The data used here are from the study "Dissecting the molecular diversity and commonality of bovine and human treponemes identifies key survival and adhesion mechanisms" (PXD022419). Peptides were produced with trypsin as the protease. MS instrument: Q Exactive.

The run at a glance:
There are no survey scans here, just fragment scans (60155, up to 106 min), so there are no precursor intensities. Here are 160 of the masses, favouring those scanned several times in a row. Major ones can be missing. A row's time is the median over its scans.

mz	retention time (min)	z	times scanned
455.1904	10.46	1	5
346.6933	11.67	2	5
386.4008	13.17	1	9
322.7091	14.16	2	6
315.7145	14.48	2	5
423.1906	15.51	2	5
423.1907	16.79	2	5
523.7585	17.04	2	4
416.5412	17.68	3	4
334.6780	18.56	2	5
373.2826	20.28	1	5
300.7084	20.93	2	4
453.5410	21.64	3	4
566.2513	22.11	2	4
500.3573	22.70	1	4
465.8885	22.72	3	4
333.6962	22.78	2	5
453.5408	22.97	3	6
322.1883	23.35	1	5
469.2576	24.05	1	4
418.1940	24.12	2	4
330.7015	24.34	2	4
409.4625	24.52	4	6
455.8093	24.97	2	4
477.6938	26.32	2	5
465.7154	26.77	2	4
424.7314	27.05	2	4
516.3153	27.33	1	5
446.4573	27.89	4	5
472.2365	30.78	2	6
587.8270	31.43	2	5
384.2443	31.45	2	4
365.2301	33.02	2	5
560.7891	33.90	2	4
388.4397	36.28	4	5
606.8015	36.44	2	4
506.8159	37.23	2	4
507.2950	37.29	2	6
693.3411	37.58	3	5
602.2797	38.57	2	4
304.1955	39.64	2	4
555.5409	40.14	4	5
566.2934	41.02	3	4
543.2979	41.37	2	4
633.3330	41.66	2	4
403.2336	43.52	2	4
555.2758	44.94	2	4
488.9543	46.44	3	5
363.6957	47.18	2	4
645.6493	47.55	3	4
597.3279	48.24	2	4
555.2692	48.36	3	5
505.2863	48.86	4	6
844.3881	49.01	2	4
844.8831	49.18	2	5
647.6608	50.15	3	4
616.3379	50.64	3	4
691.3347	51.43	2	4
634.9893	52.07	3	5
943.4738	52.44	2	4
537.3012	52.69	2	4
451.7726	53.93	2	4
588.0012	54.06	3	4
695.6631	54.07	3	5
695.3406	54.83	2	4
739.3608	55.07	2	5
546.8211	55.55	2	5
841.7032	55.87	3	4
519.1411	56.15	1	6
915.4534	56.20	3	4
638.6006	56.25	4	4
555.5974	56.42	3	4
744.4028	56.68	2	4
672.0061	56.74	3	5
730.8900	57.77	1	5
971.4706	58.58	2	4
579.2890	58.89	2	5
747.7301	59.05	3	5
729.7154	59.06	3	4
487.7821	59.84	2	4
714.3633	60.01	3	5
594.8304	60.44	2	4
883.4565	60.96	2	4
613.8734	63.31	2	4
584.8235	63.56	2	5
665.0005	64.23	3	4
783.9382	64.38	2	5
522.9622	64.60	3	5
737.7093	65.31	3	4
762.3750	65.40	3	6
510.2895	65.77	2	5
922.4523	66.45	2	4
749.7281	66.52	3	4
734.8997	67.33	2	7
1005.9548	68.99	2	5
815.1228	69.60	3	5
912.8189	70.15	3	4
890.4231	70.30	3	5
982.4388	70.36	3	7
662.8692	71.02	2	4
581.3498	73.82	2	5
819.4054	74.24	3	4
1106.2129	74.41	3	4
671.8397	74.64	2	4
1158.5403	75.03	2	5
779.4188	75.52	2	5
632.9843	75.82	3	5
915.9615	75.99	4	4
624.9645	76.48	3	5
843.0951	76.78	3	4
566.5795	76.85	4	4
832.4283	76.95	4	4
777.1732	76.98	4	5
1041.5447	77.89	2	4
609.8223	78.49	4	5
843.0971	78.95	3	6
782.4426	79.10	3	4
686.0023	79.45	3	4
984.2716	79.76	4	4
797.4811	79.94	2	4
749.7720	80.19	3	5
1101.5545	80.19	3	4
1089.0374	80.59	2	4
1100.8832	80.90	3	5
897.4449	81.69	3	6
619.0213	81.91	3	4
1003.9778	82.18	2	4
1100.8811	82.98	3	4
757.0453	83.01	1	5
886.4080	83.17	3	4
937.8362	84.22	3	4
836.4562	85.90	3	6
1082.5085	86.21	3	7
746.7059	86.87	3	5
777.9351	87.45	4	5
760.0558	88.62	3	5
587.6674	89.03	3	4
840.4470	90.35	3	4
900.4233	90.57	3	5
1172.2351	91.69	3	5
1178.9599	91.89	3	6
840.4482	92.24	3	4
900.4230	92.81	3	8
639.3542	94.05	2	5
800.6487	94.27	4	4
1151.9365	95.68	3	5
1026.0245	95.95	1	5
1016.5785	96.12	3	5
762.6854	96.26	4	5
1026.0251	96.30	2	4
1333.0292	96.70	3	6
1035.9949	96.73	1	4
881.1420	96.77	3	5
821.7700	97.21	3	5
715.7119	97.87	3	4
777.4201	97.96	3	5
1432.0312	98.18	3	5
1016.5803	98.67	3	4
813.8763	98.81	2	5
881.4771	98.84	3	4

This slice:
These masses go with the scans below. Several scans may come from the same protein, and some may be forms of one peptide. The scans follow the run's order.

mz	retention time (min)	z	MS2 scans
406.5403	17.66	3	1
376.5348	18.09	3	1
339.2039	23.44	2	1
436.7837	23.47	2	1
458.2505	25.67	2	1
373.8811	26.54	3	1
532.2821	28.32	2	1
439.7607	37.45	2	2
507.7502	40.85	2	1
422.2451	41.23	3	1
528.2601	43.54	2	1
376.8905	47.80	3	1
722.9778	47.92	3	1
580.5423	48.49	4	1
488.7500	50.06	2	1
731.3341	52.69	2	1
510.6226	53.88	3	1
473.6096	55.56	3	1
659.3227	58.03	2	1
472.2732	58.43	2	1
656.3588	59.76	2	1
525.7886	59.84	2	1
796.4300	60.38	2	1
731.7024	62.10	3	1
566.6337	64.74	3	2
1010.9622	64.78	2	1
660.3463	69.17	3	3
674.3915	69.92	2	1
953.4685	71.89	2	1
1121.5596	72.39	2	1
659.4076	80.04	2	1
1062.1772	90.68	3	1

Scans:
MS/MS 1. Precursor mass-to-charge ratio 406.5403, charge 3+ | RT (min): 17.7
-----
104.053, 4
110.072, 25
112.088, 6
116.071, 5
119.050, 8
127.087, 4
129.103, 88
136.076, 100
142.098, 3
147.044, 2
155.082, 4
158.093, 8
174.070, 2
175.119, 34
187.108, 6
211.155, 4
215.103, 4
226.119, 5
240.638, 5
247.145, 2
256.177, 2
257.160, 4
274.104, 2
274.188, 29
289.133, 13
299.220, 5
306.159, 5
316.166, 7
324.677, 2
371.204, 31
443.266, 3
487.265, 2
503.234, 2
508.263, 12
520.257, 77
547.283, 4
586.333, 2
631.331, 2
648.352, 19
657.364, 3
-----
Proposed sequence: RVDHYTGDVR
Assignment confidence: high
Source protein: Alpha-amlyase (FUT82_09735, A0AAE6M766, Treponema phagedenis)
Explained peaks:
136.076  imm Y
175.119  y1
371.204  b3
274.188  y2
110.072  imm H
508.263  b4
158.093  y1-NH3
187.108  int. VD-CO
112.088  imm R-NH3
215.103  int. VD
547.283  y5
257.160  y2-NH3
274.104  int. TGD
256.177  b2

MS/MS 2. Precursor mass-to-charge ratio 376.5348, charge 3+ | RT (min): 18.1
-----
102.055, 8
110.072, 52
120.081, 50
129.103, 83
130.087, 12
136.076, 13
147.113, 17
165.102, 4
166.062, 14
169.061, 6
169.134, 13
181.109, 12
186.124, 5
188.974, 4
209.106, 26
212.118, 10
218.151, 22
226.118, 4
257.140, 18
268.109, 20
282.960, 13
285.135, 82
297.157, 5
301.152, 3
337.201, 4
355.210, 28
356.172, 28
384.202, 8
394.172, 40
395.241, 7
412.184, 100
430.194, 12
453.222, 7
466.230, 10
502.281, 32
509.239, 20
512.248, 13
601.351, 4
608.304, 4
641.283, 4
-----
Proposed sequence: EGKDPVFHAK
Assignment confidence: high
Source protein: Putative sodium/glutamine symporter GlnT (glnT, A0A0B7GUF9, Treponema phagedenis)
Explained peaks:
412.184  b4-H2O
129.103  y1-H2O
285.135  int. FH
110.072  imm H
120.081  imm F
502.281  y4
356.172  int. FHA
355.210  y3
209.106  int. HA
218.151  y2
509.239  b5-H2O
257.140  int. FH-CO
147.113  y1
130.087  y1-NH3
181.109  int. HA-CO
430.194  b4
102.055  a1
384.202  int. VFH
169.061  b2-H2O
297.157  b3-H2O
186.124  int. GK
601.351  y5
608.304  b6-H2O
337.201  y3-H2O
301.152  int. GKD

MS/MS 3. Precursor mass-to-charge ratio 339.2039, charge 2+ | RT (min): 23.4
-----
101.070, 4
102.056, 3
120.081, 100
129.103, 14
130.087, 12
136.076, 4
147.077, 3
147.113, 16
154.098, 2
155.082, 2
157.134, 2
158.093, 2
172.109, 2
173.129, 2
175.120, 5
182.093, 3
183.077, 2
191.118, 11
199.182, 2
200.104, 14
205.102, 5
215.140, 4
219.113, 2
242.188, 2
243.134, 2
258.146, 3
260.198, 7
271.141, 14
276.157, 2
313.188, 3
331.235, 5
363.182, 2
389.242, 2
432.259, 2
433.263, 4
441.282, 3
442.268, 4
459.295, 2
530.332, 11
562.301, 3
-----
Proposed sequence: AGAFLAK
Assignment confidence: low
Source protein: FlgD/Vpr Ig-like domain-containing protein (HNP76_001873, A0A7W8G9X3, Treponema ruminis), if the peptide is right
Explained peaks:
120.081  imm F
147.113  y1
200.104  b3
129.103  y1-H2O
130.087  y1-NH3
191.118  int. AF-CO
331.235  y3
101.070  a2
182.093  b3-H2O
219.113  int. AF
172.109  a3

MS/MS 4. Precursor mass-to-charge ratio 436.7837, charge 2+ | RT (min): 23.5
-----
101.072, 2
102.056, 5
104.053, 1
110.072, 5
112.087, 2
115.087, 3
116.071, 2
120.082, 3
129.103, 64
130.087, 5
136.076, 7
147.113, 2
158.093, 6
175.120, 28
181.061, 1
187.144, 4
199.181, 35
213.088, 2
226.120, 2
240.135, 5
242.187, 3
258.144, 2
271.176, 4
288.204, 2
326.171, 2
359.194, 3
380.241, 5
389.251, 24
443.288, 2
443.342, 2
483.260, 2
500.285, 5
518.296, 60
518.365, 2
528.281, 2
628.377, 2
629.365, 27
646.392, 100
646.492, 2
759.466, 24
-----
Proposed sequence: LLKETIR
Assignment confidence: high
Source protein: Putative sodium/glutamine symporter GlnT (glnT, A0A0B7GUF9, Treponema phagedenis)
Explained peaks:
646.392  y5
518.296  y4
199.181  a2
175.120  y1
629.365  y5-NH3
389.251  y3
158.093  y1-NH3
500.285  y4-H2O
380.241  y6++
102.056  imm E
240.135  int. KE-H2O
271.176  y2-NH3
242.187  int. LK
359.194  int. KET
288.204  y2
258.144  int. KE
112.087  imm R-NH3
628.377  y5-H2O

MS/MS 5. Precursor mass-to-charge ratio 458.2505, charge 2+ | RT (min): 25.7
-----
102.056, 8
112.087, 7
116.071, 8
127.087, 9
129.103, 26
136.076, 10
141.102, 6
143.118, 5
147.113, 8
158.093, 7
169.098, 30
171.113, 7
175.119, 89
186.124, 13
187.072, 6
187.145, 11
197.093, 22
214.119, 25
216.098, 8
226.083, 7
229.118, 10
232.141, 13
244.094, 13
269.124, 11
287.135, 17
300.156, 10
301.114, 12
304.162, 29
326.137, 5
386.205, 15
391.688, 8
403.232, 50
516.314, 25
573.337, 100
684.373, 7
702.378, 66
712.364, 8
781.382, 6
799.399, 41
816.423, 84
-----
Proposed sequence: VNEGLVER
Assignment confidence: high
Source protein: Alpha-amlyase (FUT82_09735, A0AAE6M766, Treponema phagedenis)
Explained peaks:
573.337  y5
175.119  y1
816.423  y7
702.378  y6
403.232  y3
799.399  y7-NH3
304.162  y2
214.119  b2
516.314  y4
197.093  b2-NH3
287.135  y2-NH3
386.205  y3-NH3
244.094  int. NE
186.124  a2
301.114  int. NEG
229.118  int. VE
300.156  int. EGL
216.098  int. NE-CO
102.056  imm E
158.093  y1-NH3
226.083  int. NE-H2O
684.373  y6-H2O
171.113  int. GL
112.087  imm R-NH3
187.072  int. EG
143.118  int. GL-CO
326.137  b3-NH3

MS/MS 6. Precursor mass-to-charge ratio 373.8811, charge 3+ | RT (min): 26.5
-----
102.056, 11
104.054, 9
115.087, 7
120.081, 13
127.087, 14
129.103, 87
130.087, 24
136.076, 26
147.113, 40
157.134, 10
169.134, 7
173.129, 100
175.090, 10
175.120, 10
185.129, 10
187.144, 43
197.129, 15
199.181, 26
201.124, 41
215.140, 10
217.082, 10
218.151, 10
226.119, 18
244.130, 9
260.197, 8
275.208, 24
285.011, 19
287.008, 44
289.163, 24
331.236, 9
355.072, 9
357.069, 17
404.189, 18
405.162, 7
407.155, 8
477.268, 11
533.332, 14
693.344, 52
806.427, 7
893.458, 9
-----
Proposed sequence: ILSLSESDKK
Assignment confidence: high
Source protein: Alpha-amlyase (FUT82_09735, A0AAE6M766, Treponema phagedenis)
Explained peaks:
129.103  y1-H2O
693.344  y6
147.113  y1
199.181  a2
130.087  y1-NH3
275.208  y2
102.056  imm E
477.268  y4
893.458  y8
806.427  y7

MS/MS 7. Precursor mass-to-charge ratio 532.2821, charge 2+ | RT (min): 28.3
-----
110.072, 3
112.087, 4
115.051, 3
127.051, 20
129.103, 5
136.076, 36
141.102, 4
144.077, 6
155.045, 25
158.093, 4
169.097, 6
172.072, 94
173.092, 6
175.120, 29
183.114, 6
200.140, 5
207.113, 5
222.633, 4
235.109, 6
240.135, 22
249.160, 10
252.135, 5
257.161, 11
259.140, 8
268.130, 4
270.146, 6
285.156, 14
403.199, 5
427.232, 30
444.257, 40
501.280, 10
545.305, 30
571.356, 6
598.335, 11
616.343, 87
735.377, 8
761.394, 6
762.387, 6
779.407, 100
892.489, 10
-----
Proposed sequence: GNIYATPATR
Assignment confidence: high
Source protein: MBL fold metallo-hydrolase (FUT82_03895, A0AAE6M665, Treponema phagedenis)
Explained peaks:
779.407  y7
172.072  b2
616.343  y6
444.257  y4
136.076  imm Y
545.305  y5
427.232  y4-NH3
175.120  y1
155.045  b2-NH3
285.156  b3
257.161  a3
598.335  y6-H2O
892.489  y8
259.140  y2-NH3
144.077  a2
173.092  int. AT
762.387  y7-NH3
270.146  int. ATP
235.109  int. YA
761.394  y7-H2O
169.097  int. PA
252.135  int. ATP-H2O
207.113  int. YA-CO
268.130  b3-NH3
141.102  int. PA-CO
158.093  y1-NH3
112.087  imm R-NH3

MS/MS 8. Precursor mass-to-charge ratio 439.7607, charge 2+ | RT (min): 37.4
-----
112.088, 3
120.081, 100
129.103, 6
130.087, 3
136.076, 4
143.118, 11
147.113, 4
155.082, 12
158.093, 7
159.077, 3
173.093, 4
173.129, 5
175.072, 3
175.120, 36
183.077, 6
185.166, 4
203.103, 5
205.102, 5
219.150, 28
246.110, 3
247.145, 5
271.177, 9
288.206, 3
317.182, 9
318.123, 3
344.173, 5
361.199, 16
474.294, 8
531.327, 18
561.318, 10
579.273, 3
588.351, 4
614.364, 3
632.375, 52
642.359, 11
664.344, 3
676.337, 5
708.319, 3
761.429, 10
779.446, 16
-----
Proposed sequence: VFTGSVLR
Assignment confidence: high
Source protein: Putative lipopolysaccharide transport protein B: ATP-binding component of ABC superfamily (lptB, A0A0B7GXN9, Treponema phagedenis)
Explained peaks:
120.081  imm F
632.375  y6
175.120  y1
219.150  a2
531.327  y5
779.446  y7
761.429  y7-H2O
271.177  y2-NH3
158.093  y1-NH3
247.145  b2
246.110  int. TGS
614.364  y6-H2O
288.206  y2
159.077  int. TG
112.088  imm R-NH3

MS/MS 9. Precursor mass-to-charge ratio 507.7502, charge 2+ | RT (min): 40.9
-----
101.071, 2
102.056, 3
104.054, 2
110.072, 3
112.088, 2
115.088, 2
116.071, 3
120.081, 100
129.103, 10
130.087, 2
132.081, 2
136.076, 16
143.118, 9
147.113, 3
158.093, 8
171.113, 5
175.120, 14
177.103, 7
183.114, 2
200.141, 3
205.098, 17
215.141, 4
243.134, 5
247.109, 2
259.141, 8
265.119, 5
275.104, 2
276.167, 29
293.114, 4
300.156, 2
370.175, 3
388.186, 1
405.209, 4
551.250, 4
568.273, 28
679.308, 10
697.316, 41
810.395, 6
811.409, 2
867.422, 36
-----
Proposed sequence: FGIEYETR
Assignment confidence: high
Source protein: N5-carboxyaminoimidazole ribonucleotide mutase (purE, A0A0B7GTV9, Treponema phagedenis)
Explained peaks:
120.081  imm F
697.316  y5
867.422  y7
276.167  y2
568.273  y4
205.098  b2
136.076  imm Y
175.120  y1
679.308  y5-H2O
143.118  int. GI-CO
158.093  y1-NH3
259.141  y2-NH3
177.103  a2
810.395  y6
171.113  int. GI
265.119  int. EY-CO
243.134  int. IE
293.114  int. EY
405.209  y3
215.141  int. IE-CO
551.250  y4-NH3
102.056  imm E
112.088  imm R-NH3
300.156  int. GIE
275.104  int. EY-H2O
388.186  y3-NH3

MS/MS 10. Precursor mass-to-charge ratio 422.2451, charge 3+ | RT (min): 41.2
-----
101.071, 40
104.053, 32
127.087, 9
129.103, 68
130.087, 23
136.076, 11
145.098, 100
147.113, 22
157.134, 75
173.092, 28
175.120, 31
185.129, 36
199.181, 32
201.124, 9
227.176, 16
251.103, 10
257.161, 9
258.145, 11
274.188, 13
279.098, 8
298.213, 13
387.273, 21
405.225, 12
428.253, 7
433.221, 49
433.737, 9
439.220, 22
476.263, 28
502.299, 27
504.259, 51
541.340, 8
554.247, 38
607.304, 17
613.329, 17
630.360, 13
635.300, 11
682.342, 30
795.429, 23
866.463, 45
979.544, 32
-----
Proposed sequence: TAILALKDYEK
Assignment confidence: high
Source protein: Putative sodium/glutamine symporter GlnT (glnT, A0A0B7GUF9, Treponema phagedenis)
Explained peaks:
145.098  a2
129.103  y1-H2O
866.463  y7
554.247  y4
979.544  y8
682.342  y5
173.092  b2
130.087  y1-NH3
795.429  y6
439.220  y3
147.113  y1
298.213  int. AIL
136.076  imm Y
258.145  y2-H2O
433.737  y7++
428.253  int. ALKD
Probable co-eluting peptide: RFEAMQDIVR, charge 3, m/z 422.22; its peaks: y1 175.120, y2 274.188, y3 387.273, b3 433.221, y4 502.299, b4 504.259, y5 630.360, b5 635.300

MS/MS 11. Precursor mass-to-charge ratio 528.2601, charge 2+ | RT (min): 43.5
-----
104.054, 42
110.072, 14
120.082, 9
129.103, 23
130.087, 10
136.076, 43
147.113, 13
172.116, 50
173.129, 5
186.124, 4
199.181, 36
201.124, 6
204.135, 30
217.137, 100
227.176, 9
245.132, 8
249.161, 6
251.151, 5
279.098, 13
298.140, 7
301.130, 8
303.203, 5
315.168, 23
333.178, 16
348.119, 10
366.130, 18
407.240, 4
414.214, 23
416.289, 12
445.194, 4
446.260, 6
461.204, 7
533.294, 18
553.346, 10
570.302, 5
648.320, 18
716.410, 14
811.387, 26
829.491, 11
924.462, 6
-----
Proposed sequence: MLYDSLEGK
Assignment confidence: high
Source protein: Alpha-amlyase (FUT82_09735, A0AAE6M766, Treponema phagedenis)
Explained peaks:
217.137  a2
136.076  imm Y
104.054  imm M
204.135  y2
811.387  y7
129.103  y1-H2O
315.168  y3-H2O
533.294  y5
648.320  y6
366.130  int. YDS
333.178  y3
147.113  y1
279.098  int. YD
348.119  int. YDS-H2O
130.087  y1-NH3
245.132  b2
924.462  y8
446.260  y4
201.124  int. SL
173.129  int. SL-CO
186.124  y2-H2O
445.194  int. DSLE
Probable co-eluting peptide: LIIYHLGVK, charge 2, m/z 528.34; its peaks: b2 227.176, y3 303.203, y4 416.289, y5 553.346, y6 716.410, y7 829.491

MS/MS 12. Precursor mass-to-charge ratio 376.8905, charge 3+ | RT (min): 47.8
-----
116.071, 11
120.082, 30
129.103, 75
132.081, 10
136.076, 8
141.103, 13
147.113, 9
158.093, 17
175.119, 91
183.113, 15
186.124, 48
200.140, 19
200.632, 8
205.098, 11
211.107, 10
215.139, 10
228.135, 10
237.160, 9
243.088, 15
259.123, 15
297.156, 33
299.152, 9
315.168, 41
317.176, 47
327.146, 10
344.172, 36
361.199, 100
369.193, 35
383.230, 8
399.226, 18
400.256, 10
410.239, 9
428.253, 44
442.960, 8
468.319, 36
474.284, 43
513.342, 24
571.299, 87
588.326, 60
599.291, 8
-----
Proposed sequence: GKELINLWR
Assignment confidence: high
Source protein: Alpha-amlyase (FUT82_09735, A0AAE6M766, Treponema phagedenis)
Explained peaks:
361.199  y2
175.119  y1
571.299  y4-NH3
588.326  y4
186.124  b2
428.253  b4
474.284  y3
315.168  b3
344.172  y2-NH3
297.156  b3-H2O
200.140  int. IN-CO
158.093  y1-NH3
400.256  a4
228.135  int. IN
410.239  b4-H2O

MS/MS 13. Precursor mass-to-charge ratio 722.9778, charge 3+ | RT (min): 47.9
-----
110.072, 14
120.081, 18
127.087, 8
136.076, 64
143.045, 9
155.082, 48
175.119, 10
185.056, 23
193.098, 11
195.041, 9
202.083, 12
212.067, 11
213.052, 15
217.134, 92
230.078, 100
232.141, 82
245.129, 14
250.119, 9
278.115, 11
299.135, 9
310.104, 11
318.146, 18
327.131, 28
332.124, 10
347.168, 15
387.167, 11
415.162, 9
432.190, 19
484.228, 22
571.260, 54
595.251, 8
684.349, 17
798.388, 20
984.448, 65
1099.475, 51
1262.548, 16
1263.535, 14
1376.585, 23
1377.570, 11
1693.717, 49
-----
Proposed sequence: DNPFPGYNYDGENLSHDGR
Assignment confidence: high
Source protein: Alpha-amlyase (FUT82_09735, A0AAE6M766, Treponema phagedenis)
Explained peaks:
230.078  b2
217.134  int. PF-CO
232.141  y2
984.448  y9
136.076  imm Y
571.260  b5
1099.475  y10
1693.717  y15
155.082  int. PG
327.131  b3
1376.585  y12
484.228  y4
798.388  y7
432.190  int. PGYN
318.146  int. PGY
120.081  imm F
684.349  y6
1262.548  y11
213.052  b2-NH3
347.168  y3
110.072  imm H
245.129  int. PF
202.083  a2
310.104  b3-NH3
212.067  b2-H2O
278.115  int. YN
175.119  y1
299.135  a3
250.119  int. YN-CO
127.087  int. PG-CO
595.251  int. PGYNY

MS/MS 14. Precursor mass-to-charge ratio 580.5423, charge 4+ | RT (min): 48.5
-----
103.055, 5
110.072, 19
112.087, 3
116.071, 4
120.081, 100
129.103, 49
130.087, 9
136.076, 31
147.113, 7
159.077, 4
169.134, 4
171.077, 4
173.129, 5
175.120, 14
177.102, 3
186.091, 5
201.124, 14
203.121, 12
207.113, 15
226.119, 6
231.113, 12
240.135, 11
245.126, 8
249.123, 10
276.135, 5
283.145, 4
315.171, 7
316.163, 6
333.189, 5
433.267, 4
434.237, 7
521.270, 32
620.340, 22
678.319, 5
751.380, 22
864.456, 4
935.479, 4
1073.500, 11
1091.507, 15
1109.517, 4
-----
Proposed sequence: EKPEHAGSVSSFQALMVSTASR
Assignment confidence: fairly high
Source protein: Putative sodium/glutamine symporter GlnT (glnT, A0A0B7GUF9, Treponema phagedenis)
Explained peaks:
120.081  imm F
521.270  y5
620.340  y6
751.380  y7
110.072  imm H
1091.507  b11-H2O
175.120  y1
240.135  b2-H2O
245.126  y2-NH3
434.237  y4
316.163  y3-NH3
276.135  int. FQ
333.189  y3
1109.517  b11
159.077  int. AS
864.456  y8
112.087  imm R-NH3

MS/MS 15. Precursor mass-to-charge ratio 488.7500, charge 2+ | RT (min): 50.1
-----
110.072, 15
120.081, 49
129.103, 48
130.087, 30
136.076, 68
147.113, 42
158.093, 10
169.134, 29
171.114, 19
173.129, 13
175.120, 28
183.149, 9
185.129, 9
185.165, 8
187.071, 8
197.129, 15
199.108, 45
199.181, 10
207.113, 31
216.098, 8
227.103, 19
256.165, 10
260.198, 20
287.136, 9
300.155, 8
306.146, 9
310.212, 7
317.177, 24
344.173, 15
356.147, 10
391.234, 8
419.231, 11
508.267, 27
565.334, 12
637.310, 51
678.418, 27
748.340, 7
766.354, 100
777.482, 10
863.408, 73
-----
Proposed sequence: IPEEFWR
Assignment confidence: medium
Close rivals: LPEEFWR [very low]
The sequence fits with Ile and with Leu.
Source protein: Alpha-amlyase (FUT82_09735, A0AAE6M766, Treponema phagedenis)
Explained peaks, assuming the first:
766.354  y5
863.408  y6
637.310  y4
120.081  imm F
175.120  y1
508.267  y3
344.173  y2-NH3
356.147  int. PEE
158.093  y1-NH3
183.149  a2
748.340  y5-H2O

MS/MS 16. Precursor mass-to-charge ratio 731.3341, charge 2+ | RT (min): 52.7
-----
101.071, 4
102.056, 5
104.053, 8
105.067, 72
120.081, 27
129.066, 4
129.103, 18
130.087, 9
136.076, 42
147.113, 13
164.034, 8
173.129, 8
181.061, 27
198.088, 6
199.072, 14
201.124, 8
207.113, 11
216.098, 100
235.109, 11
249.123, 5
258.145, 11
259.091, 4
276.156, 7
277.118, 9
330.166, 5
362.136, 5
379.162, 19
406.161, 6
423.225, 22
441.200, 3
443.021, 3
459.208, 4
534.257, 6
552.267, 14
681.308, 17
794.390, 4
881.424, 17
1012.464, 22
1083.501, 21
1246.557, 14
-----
Proposed sequence: SQYAMSIEEFEK
Assignment confidence: high
Source protein: Alpha-amlyase (FUT82_09735, A0AAE6M766, Treponema phagedenis)
Explained peaks:
216.098  b2
136.076  imm Y
120.081  imm F
423.225  y3
1012.464  y8
1083.501  y9
379.162  b3
129.103  y1-H2O
881.424  y7
681.308  y5
552.267  y4
1246.557  y10
199.072  b2-NH3
147.113  y1
207.113  int. YA-CO
235.109  int. YA
258.145  y2-H2O
277.118  int. EF
130.087  y1-NH3
173.129  int. SI-CO
201.124  int. SI
104.053  imm M
276.156  y2
406.161  int. EEF
534.257  y4-H2O
198.088  b2-H2O
330.166  int. SIE
249.123  int. EF-CO
362.136  b3-NH3
102.056  imm E
259.091  int. EE
101.071  imm Q
794.390  y6
459.208  int. SIEE

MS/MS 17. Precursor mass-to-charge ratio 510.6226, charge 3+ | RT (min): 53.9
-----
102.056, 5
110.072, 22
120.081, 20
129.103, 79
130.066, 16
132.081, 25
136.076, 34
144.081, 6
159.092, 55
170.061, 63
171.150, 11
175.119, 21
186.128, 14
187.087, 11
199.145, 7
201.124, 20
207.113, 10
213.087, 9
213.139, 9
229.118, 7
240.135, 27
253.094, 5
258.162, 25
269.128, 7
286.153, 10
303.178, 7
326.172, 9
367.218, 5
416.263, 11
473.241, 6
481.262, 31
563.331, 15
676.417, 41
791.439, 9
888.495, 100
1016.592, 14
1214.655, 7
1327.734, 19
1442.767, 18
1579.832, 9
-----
Proposed sequence: WVVEKPDLFIQR
Assignment confidence: high
Source protein: Alpha-amlyase (FUT82_09735, A0AAE6M766, Treponema phagedenis)
Explained peaks:
888.495  y7
159.092  imm W
676.417  y5
258.162  a2
175.119  y1
120.081  imm F
201.124  int. VE-CO
563.331  y4
1016.592  y8
171.150  int. VV-CO
416.263  y3
286.153  b2
213.087  int. PD
791.439  y6
326.172  int. PDL
199.145  int. VV
303.178  y2
229.118  int. VE
473.241  int. PDLF
102.056  imm E
367.218  b3-H2O
Probable co-eluting peptide: AYEVHDLGIGRDADELLR, charge 4, m/z 511.27; its peaks: y11 1214.655, y12 1327.734, y13 1442.767, y14 1579.832

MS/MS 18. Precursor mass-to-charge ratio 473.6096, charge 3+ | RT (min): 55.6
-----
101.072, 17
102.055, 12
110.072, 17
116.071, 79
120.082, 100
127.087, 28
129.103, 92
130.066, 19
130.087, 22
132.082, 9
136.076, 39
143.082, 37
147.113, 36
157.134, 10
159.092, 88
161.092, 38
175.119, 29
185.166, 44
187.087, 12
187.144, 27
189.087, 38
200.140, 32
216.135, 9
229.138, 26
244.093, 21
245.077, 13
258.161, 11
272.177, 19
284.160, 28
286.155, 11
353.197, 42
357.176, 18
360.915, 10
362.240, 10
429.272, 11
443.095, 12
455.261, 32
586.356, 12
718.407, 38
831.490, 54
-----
Proposed sequence: STLVWLDQLSKK isolated at M+1
Assignment confidence: fairly high
Source protein: Alpha-amlyase (FUT82_09735, A0AAE6M766, Treponema phagedenis)
Explained peaks:
129.103  y1-H2O
159.092  imm W
831.490  y7
161.092  a2
718.407  y6
189.087  b2
147.113  y1
284.160  b3-H2O
130.087  y1-NH3
357.176  int. LDQ
101.072  imm Q
586.356  y5-NH3
362.240  y3

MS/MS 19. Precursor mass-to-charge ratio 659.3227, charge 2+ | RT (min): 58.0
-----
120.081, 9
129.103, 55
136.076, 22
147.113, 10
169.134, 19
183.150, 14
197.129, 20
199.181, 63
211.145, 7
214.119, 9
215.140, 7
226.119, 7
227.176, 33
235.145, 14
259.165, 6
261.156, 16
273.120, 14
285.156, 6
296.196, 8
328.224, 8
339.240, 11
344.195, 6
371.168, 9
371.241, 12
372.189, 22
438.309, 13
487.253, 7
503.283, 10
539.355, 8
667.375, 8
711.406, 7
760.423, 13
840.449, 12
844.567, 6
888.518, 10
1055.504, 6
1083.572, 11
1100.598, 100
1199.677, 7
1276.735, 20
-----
Proposed sequence: VYNSAFMNMLK
Assignment confidence: low
Source protein: Alpha-amlyase (FUT82_09735, A0AAE6M766, Treponema phagedenis), if the peptide is right
Explained peaks:
129.103  y1-H2O
136.076  imm Y
235.145  a2
147.113  y1
120.081  imm F
1055.504  y9
Probable co-eluting peptide: LLTPLKVPVVSANVVPDKGSILENK, charge 4, m/z 658.39; its peaks: b2 227.176, y2 261.156, b3 328.224, y4 503.283, y7 760.423, y8 888.518, y10 1100.598

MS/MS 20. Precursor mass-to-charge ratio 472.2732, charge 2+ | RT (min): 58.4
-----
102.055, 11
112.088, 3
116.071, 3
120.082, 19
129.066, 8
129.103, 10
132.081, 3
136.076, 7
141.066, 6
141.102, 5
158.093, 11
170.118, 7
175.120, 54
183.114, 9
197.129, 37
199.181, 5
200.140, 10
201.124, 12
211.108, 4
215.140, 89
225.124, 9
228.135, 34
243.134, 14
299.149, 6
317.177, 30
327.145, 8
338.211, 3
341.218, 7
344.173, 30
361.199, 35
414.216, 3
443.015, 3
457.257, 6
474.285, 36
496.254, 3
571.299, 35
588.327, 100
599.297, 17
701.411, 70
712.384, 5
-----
Against scan 12, the neutral mass is about 185.12 Da lighter. Shared peaks include scan 12's y1, y2, y3 and y4. Moved by the same mass: that scan's b4 to 243.134 (b2 here).
Proposed sequence: ELINLWR
Assignment confidence: high
Source protein: Alpha-amlyase (FUT82_09735, A0AAE6M766, Treponema phagedenis)
Explained peaks:
588.327  y4
215.140  a2
701.411  y5
175.120  y1
474.285  y3
361.199  y2
571.299  y4-NH3
228.135  int. IN
344.173  y2-NH3
243.134  b2
158.093  y1-NH3
102.055  a1
200.140  int. IN-CO
225.124  b2-H2O
341.218  int. LIN
457.257  y3-NH3
414.216  int. NLW
338.211  b3-H2O
112.088  imm R-NH3

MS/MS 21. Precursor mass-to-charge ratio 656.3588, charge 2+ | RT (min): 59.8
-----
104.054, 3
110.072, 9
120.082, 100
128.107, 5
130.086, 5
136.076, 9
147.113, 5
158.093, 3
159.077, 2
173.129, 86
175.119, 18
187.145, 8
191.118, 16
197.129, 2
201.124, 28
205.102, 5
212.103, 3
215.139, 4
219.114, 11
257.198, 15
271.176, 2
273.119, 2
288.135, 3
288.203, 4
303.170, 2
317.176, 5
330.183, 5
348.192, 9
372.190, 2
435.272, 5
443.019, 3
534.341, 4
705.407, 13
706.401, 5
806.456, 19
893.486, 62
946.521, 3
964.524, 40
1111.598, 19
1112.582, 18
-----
Proposed sequence: SIFASTGNVFLR
Assignment confidence: high
Source protein: Alpha-amlyase (FUT82_09735, A0AAE6M766, Treponema phagedenis)
Explained peaks:
120.082  imm F
173.129  a2
893.486  y8
964.524  y9
201.124  b2
1111.598  y10
806.456  y7
175.119  y1
191.118  int. FA-CO
705.407  y6
219.114  int. FA
348.192  b3
330.183  b3-H2O
435.272  y3
534.341  y4
288.203  y2
946.521  y9-H2O
158.093  y1-NH3
159.077  int. AS
271.176  y2-NH3
372.190  int. TGNV
273.119  int. TGN

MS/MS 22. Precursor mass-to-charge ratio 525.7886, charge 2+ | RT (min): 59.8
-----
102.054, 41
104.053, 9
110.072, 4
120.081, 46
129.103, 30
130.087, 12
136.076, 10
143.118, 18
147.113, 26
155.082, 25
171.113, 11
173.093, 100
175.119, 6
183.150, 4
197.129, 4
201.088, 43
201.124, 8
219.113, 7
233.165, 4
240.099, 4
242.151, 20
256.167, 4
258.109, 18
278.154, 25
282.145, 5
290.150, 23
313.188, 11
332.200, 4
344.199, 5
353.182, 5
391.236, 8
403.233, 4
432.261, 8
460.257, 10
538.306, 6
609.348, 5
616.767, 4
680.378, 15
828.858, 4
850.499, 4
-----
Proposed sequence: AEGLAAFIMK
Assignment confidence: high
Source protein: DNA 3'-5' helicase (FUT82_11585, A0A0B7H1B7, Treponema phagedenis)
Explained peaks:
173.093  a2
120.081  imm F
201.088  b2
102.054  imm E
129.103  y1-H2O
147.113  y1
278.154  y2
290.150  int. AAF
242.151  int. GLA
258.109  b3
143.118  int. GL-CO
680.378  y6
130.087  y1-NH3
313.188  int. GLAA
171.113  int. GL
104.053  imm M
391.236  y3
219.113  int. AF
538.306  y4
609.348  y5
353.182  b4-H2O
240.099  b3-H2O
332.200  int. AFI
403.233  int. LAAF
256.167  int. LAA

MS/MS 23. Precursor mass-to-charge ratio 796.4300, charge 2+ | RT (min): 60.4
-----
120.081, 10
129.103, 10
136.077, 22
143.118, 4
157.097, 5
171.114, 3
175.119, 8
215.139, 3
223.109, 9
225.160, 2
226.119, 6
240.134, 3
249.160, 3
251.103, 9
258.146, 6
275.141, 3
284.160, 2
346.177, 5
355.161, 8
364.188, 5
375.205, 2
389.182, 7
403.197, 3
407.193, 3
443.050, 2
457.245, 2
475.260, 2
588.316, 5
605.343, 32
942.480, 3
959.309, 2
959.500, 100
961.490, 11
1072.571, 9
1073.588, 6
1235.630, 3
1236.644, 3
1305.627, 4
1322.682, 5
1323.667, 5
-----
Proposed sequence: VGISYLPQEPSVFR
Assignment confidence: high
Source protein: Putative lipopolysaccharide transport protein B: ATP-binding component of ABC superfamily (lptB, A0A0B7GXN9, Treponema phagedenis)
Explained peaks:
959.500  y8
605.343  y5
136.077  imm Y
120.081  imm F
129.103  a2
223.109  int. SY-CO
251.103  int. SY
1072.571  y9
175.119  y1
355.161  int. PQE
226.119  int. PQ
258.146  int. GIS
346.177  int. ISY-H2O
364.188  int. ISY
157.097  b2
588.316  y5-NH3
1322.682  y11
143.118  int. GI-CO
1305.627  y11-NH3
240.134  int. GIS-H2O
1235.630  y10
171.114  int. GI
942.480  y8-NH3
284.160  int. PSV

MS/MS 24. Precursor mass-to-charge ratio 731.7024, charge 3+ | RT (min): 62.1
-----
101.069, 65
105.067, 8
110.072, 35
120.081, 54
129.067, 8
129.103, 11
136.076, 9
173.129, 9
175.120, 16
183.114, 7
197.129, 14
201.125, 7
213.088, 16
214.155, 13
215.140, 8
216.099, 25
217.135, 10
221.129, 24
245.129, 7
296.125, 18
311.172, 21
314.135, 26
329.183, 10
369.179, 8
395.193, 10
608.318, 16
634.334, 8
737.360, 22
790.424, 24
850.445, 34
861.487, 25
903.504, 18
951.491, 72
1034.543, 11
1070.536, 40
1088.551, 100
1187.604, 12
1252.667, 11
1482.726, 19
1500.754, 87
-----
Proposed sequence: LANENPAC[Carbamidomethyl]APFFPLFNDKK
Assignment confidence: low
Source protein: Alpha-amlyase (FUT82_09735, A0AAE6M766, Treponema phagedenis), if the peptide is right
Explained peaks:
120.081  imm F
861.487  y7
129.103  y1-H2O
1252.667  y10
Probable co-eluting peptide: LSQITFPDTVHTIETNAFR, charge 3, m/z 730.71; its peaks: y1 175.120, b2 201.125, b3 329.183, y5 608.318, y6 737.360, y7 850.445, y8 951.491, y9 1088.551, y13 1500.754

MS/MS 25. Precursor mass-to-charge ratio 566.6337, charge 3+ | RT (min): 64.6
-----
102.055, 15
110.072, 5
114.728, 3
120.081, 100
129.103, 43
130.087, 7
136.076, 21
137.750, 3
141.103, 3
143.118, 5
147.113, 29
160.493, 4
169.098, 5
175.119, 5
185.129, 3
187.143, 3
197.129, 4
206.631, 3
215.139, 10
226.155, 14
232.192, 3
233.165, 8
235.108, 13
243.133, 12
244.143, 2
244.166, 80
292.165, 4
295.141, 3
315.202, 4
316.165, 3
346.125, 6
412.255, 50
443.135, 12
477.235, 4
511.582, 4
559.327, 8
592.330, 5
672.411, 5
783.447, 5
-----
Proposed sequence: YKTEDFLELFPAPK
Assignment confidence: high
Source protein: Alpha-amlyase (FUT82_09735, A0AAE6M766, Treponema phagedenis)
Explained peaks:
120.081  imm F
244.166  y2
412.255  y4
129.103  y1-H2O
147.113  y1
136.076  imm Y
102.055  imm E
226.155  y2-H2O
243.133  int. LE
215.139  int. LE-CO
559.327  y5
130.087  y1-NH3
346.125  int. TED
783.447  y7-H2O
169.098  int. PA
672.411  y6
315.202  y3
292.165  b2
206.631  y4++
316.165  int. FPA
141.103  int. PA-CO

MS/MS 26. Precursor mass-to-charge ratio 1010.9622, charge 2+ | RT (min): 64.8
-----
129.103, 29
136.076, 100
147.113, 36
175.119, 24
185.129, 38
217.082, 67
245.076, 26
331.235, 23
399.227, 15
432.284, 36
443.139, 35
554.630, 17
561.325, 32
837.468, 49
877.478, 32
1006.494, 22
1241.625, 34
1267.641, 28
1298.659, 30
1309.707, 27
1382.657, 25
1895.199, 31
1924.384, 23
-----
Proposed sequence: DENGGSYGGPSYYIETALK
Assignment confidence: fairly high
Source protein: Putative sodium/glutamine symporter GlnT (glnT, A0A0B7GUF9, Treponema phagedenis)
Explained peaks:
136.076  imm Y
217.082  a2
837.468  y7
185.129  int. AL
432.284  y4
147.113  y1
1241.625  y11
561.325  y5
1298.659  y12
129.103  y1-H2O
245.076  b2
331.235  y3

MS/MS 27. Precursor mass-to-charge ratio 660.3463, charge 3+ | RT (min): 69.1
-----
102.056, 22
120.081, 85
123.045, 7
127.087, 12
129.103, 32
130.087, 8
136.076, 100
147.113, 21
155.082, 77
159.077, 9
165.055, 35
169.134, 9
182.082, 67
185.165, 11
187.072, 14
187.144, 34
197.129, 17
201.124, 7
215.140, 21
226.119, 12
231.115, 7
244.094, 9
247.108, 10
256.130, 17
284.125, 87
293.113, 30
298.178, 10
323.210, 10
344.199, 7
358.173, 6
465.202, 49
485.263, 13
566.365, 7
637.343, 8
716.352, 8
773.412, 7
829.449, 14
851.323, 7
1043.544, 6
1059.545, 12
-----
Proposed sequence: TGYIM[Oxidation]LIQNDGTILADPK
Assignment confidence: very low
Source protein: Methyl-accepting chemotaxis protein (TPE_0162, S5ZXC8, Treponema pedis), if the peptide is right
Explained peaks:
136.076  imm Y
129.103  y1-H2O
147.113  y1
829.449  y15++
159.077  b2
130.087  y1-NH3
1043.544  y10

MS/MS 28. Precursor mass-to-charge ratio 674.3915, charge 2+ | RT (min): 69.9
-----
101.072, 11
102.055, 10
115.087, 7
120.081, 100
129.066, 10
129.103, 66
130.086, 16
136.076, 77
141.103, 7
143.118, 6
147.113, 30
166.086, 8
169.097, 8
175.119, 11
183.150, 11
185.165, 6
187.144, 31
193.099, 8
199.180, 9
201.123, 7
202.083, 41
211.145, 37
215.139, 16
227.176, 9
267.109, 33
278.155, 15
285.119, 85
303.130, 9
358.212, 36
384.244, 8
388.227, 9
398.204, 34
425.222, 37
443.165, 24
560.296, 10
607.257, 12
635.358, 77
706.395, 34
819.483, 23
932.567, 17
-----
Proposed sequence: NSTLIIAPLFMK
Assignment confidence: high
Source protein: Polyphosphate kinase (ppk1, A0AAE6IV92, Treponema phagedenis)
Explained peaks:
120.081  imm F
285.119  b3-H2O
635.358  y5
129.103  y1-H2O
202.083  b2
425.222  y3
211.145  int. PL
358.212  int. PLF
398.204  b4-H2O
706.395  y6
187.144  int. TL-CO
147.113  y1
819.483  y7
932.567  y8
130.086  y1-NH3
215.139  int. TL
278.155  y2
183.150  int. PL-CO
303.130  b3
199.180  int. LI-CO
227.176  int. LI
169.097  int. AP
141.103  int. AP-CO

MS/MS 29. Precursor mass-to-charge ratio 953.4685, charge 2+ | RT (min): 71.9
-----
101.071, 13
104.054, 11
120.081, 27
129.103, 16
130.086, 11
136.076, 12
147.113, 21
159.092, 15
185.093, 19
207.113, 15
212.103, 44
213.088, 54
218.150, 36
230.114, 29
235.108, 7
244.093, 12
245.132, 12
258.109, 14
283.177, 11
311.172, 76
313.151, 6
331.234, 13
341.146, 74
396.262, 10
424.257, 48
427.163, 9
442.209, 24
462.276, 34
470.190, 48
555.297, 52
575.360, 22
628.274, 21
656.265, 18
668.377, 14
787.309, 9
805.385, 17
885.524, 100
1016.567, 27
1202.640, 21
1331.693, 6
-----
Proposed sequence: FSPDQEWMPNVIMIAK
Assignment confidence: high
Source protein: Alpha-amlyase (FUT82_09735, A0AAE6M766, Treponema phagedenis)
Explained peaks:
885.524  y8
311.172  int. PNV
341.146  int. PDQ
555.297  int. PNVIM
470.190  int. PDQE
424.257  int. PNVI
218.150  y2
462.276  y4
1016.567  y9
120.081  imm F
442.209  int. MPNV
575.360  y5
147.113  y1
1202.640  y10
656.265  int. PDQEW
129.103  y1-H2O
159.092  imm W
207.113  a2
668.377  int. PNVIMI
101.071  imm Q
331.234  y3
130.086  y1-NH3
104.054  imm M
787.309  int. PDQEWM
235.108  b2
1331.693  y11

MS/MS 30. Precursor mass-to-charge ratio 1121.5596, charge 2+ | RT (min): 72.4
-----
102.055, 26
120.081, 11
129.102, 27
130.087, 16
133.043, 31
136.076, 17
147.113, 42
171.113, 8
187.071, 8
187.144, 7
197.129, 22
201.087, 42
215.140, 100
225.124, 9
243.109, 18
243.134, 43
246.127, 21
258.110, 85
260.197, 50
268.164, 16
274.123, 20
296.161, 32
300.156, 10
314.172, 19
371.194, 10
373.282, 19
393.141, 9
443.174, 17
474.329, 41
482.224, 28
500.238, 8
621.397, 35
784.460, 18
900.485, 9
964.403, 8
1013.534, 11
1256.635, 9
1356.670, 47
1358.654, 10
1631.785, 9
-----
Proposed sequence: ELAEGLC[Carbamidomethyl]LTNQNDYFTLLK
Assignment confidence: high
Source protein: Alpha-amlyase (FUT82_09735, A0AAE6M766, Treponema phagedenis)
Explained peaks:
215.140  a2
258.110  int. AEG
260.197  y2
1356.670  y11
243.134  b2
201.087  int. AE
147.113  y1
474.329  y4
621.397  y5
296.161  b3-H2O
133.043  imm C(cam)
482.224  b5-H2O
129.102  y1-H2O
102.055  a1
246.127  int. LC[Carbamidomethyl]-CO
274.123  int. LC[Carbamidomethyl]
314.172  b3
373.282  y3
784.460  y6
243.109  int. NQ
136.076  imm Y
130.087  y1-NH3
120.081  imm F
1013.534  y8
300.156  int. EGL
371.194  int. LAEG
225.124  b2-H2O
393.141  int. NDY
500.238  b5
187.071  int. EG
171.113  int. GL

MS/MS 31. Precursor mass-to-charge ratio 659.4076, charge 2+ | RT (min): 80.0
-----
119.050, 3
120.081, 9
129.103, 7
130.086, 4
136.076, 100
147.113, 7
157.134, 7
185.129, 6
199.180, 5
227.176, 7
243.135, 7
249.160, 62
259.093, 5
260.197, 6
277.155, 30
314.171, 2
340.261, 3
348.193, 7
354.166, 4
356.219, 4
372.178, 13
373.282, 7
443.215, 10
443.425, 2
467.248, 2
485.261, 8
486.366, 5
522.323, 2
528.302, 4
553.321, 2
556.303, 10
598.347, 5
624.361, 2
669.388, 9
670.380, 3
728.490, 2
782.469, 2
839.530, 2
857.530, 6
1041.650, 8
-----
Proposed sequence: YLALEELLLLK
Assignment confidence: high
Source protein: Alpha-amlyase (FUT82_09735, A0AAE6M766, Treponema phagedenis)
Explained peaks:
136.076  imm Y
249.160  a2
277.155  b2
372.178  int. LEE
443.215  int. ALEE
485.261  int. LEEL
1041.650  y9
147.113  y1
373.282  y3
129.103  y1-H2O
243.135  int. LE
348.193  b3
227.176  int. LL
157.134  int. LA-CO
185.129  int. LA
857.530  y7
260.197  y2
486.366  y4
199.180  int. LL-CO
259.093  int. EE
130.086  y1-NH3
354.166  int. LEE-H2O
356.219  int. ELL
340.261  int. LLL
314.171  int. ALE
839.530  y7-H2O
728.490  y6

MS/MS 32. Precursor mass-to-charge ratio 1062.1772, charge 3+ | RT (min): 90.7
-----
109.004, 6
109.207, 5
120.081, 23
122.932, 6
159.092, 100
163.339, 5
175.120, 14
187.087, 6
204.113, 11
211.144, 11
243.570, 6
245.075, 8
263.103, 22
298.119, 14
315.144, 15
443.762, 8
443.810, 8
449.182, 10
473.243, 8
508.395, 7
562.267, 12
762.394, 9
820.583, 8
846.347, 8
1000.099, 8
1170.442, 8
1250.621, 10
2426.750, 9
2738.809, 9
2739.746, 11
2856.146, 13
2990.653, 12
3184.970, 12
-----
Proposed sequence: FDWQPLFDEEDVVNTVNQFVTVSYHR
Assignment confidence: low
Source protein: MBL fold metallo-hydrolase (FUT82_03895, A0AAE6M665, Treponema phagedenis), if the peptide is right
Explained peaks:
159.092  imm W
120.081  imm F
263.103  b2
315.144  int. WQ
175.120  y1
562.267  y4
211.144  int. PL
449.182  b3
1250.621  y10
762.394  y6
245.075  int. DE
473.243  int. PLFD

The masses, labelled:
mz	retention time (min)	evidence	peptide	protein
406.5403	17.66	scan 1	RVDHYTGDVR	Alpha-amlyase (A0AAE6M766)
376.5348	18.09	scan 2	EGKDPVFHAK	glnT
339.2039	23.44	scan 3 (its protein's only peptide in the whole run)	AGAFLAK (only a guess)	FlgD/Vpr Ig-like domain-containing protein (A0A7W8G9X3), if the peptide is right (rests on one peptide)
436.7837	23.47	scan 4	LLKETIR	glnT
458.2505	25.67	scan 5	VNEGLVER	Alpha-amlyase (A0AAE6M766)
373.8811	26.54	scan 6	ILSLSESDKK	Alpha-amlyase (A0AAE6M766)
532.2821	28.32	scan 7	GNIYATPATR	MBL fold metallo-hydrolase (A0AAE6M665)
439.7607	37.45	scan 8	VFTGSVLR	lptB
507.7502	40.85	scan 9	FGIEYETR	purE
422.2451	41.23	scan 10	TAILALKDYEK	glnT
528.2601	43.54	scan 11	MLYDSLEGK	Alpha-amlyase (A0AAE6M766)
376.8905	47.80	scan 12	GKELINLWR	Alpha-amlyase (A0AAE6M766)
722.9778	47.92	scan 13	DNPFPGYNYDGENLSHDGR	Alpha-amlyase (A0AAE6M766)
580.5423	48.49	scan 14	EKPEHAGSVSSFQALMVSTASR	glnT
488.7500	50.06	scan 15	IPEEFWR (I or L uncertain)	Alpha-amlyase (A0AAE6M766)
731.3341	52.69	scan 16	SQYAMSIEEFEK	Alpha-amlyase (A0AAE6M766)
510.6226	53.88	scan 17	WVVEKPDLFIQR	Alpha-amlyase (A0AAE6M766)
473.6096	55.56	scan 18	STLVWLDQLSKK isolated at M+1	Alpha-amlyase (A0AAE6M766)
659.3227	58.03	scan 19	VYNSAFMNMLK (uncertain)	Alpha-amlyase (A0AAE6M766), if the peptide is right
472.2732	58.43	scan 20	ELINLWR	Alpha-amlyase (A0AAE6M766)
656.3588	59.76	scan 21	SIFASTGNVFLR	Alpha-amlyase (A0AAE6M766)
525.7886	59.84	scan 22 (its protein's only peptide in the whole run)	AEGLAAFIMK	DNA 3'-5' helicase (A0A0B7H1B7) (rests on one peptide)
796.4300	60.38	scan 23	VGISYLPQEPSVFR	lptB
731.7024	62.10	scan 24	LANENPAC[Carbamidomethyl]APFFPLFNDKK (uncertain)	Alpha-amlyase (A0AAE6M766), if the peptide is right
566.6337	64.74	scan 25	YKTEDFLELFPAPK	Alpha-amlyase (A0AAE6M766)
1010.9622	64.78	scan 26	DENGGSYGGPSYYIETALK	glnT
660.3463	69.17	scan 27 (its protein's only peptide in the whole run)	TGYIM[Oxidation]LIQNDGTILADPK (only a guess)	Methyl-accepting chemotaxis protein (S5ZXC8), if the peptide is right (rests on one peptide)
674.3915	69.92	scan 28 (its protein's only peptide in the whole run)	NSTLIIAPLFMK	ppk1 (rests on one peptide)
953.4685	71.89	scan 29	FSPDQEWMPNVIMIAK	Alpha-amlyase (A0AAE6M766)
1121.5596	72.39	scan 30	ELAEGLC[Carbamidomethyl]LTNQNDYFTLLK	Alpha-amlyase (A0AAE6M766)
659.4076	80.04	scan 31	YLALEELLLLK	Alpha-amlyase (A0AAE6M766)
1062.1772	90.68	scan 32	FDWQPLFDEEDVVNTVNQFVTVSYHR (uncertain)	MBL fold metallo-hydrolase (A0AAE6M665), if the peptide is right

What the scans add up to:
- Scans 1, 5, 6, 11, 12, 13, 15, 16, 17, 18, 20, 21, 25, 29, 30 and 31: 16 peptides of Alpha-amlyase (FUT82_09735, A0AAE6M766, Treponema phagedenis). These scans cover residues 25-36, 157-167, 295-322, 424-435, 437-455, 476-485, 560-571, 573-579, 713-720, 804-822, 870-878, 1044-1052, 1141-1150 and 1175-1188 of its 1197 residues. Scans 19 and 24 may belong here too.
- Scans 2, 4, 10, 14 and 26: 5 peptides of Putative sodium/glutamine symporter GlnT (glnT, A0A0B7GUF9, Treponema phagedenis). These scans cover residues 42-48, 52-73, 122-140, 434-444 and 448-457 of its 470 residues.
- Scans 8 and 23: 2 peptides of Putative lipopolysaccharide transport protein B: ATP-binding component of ABC superfamily (lptB, A0A0B7GXN9, Treponema phagedenis). These scans cover residues 47-54 and 127-140 of its 290 residues.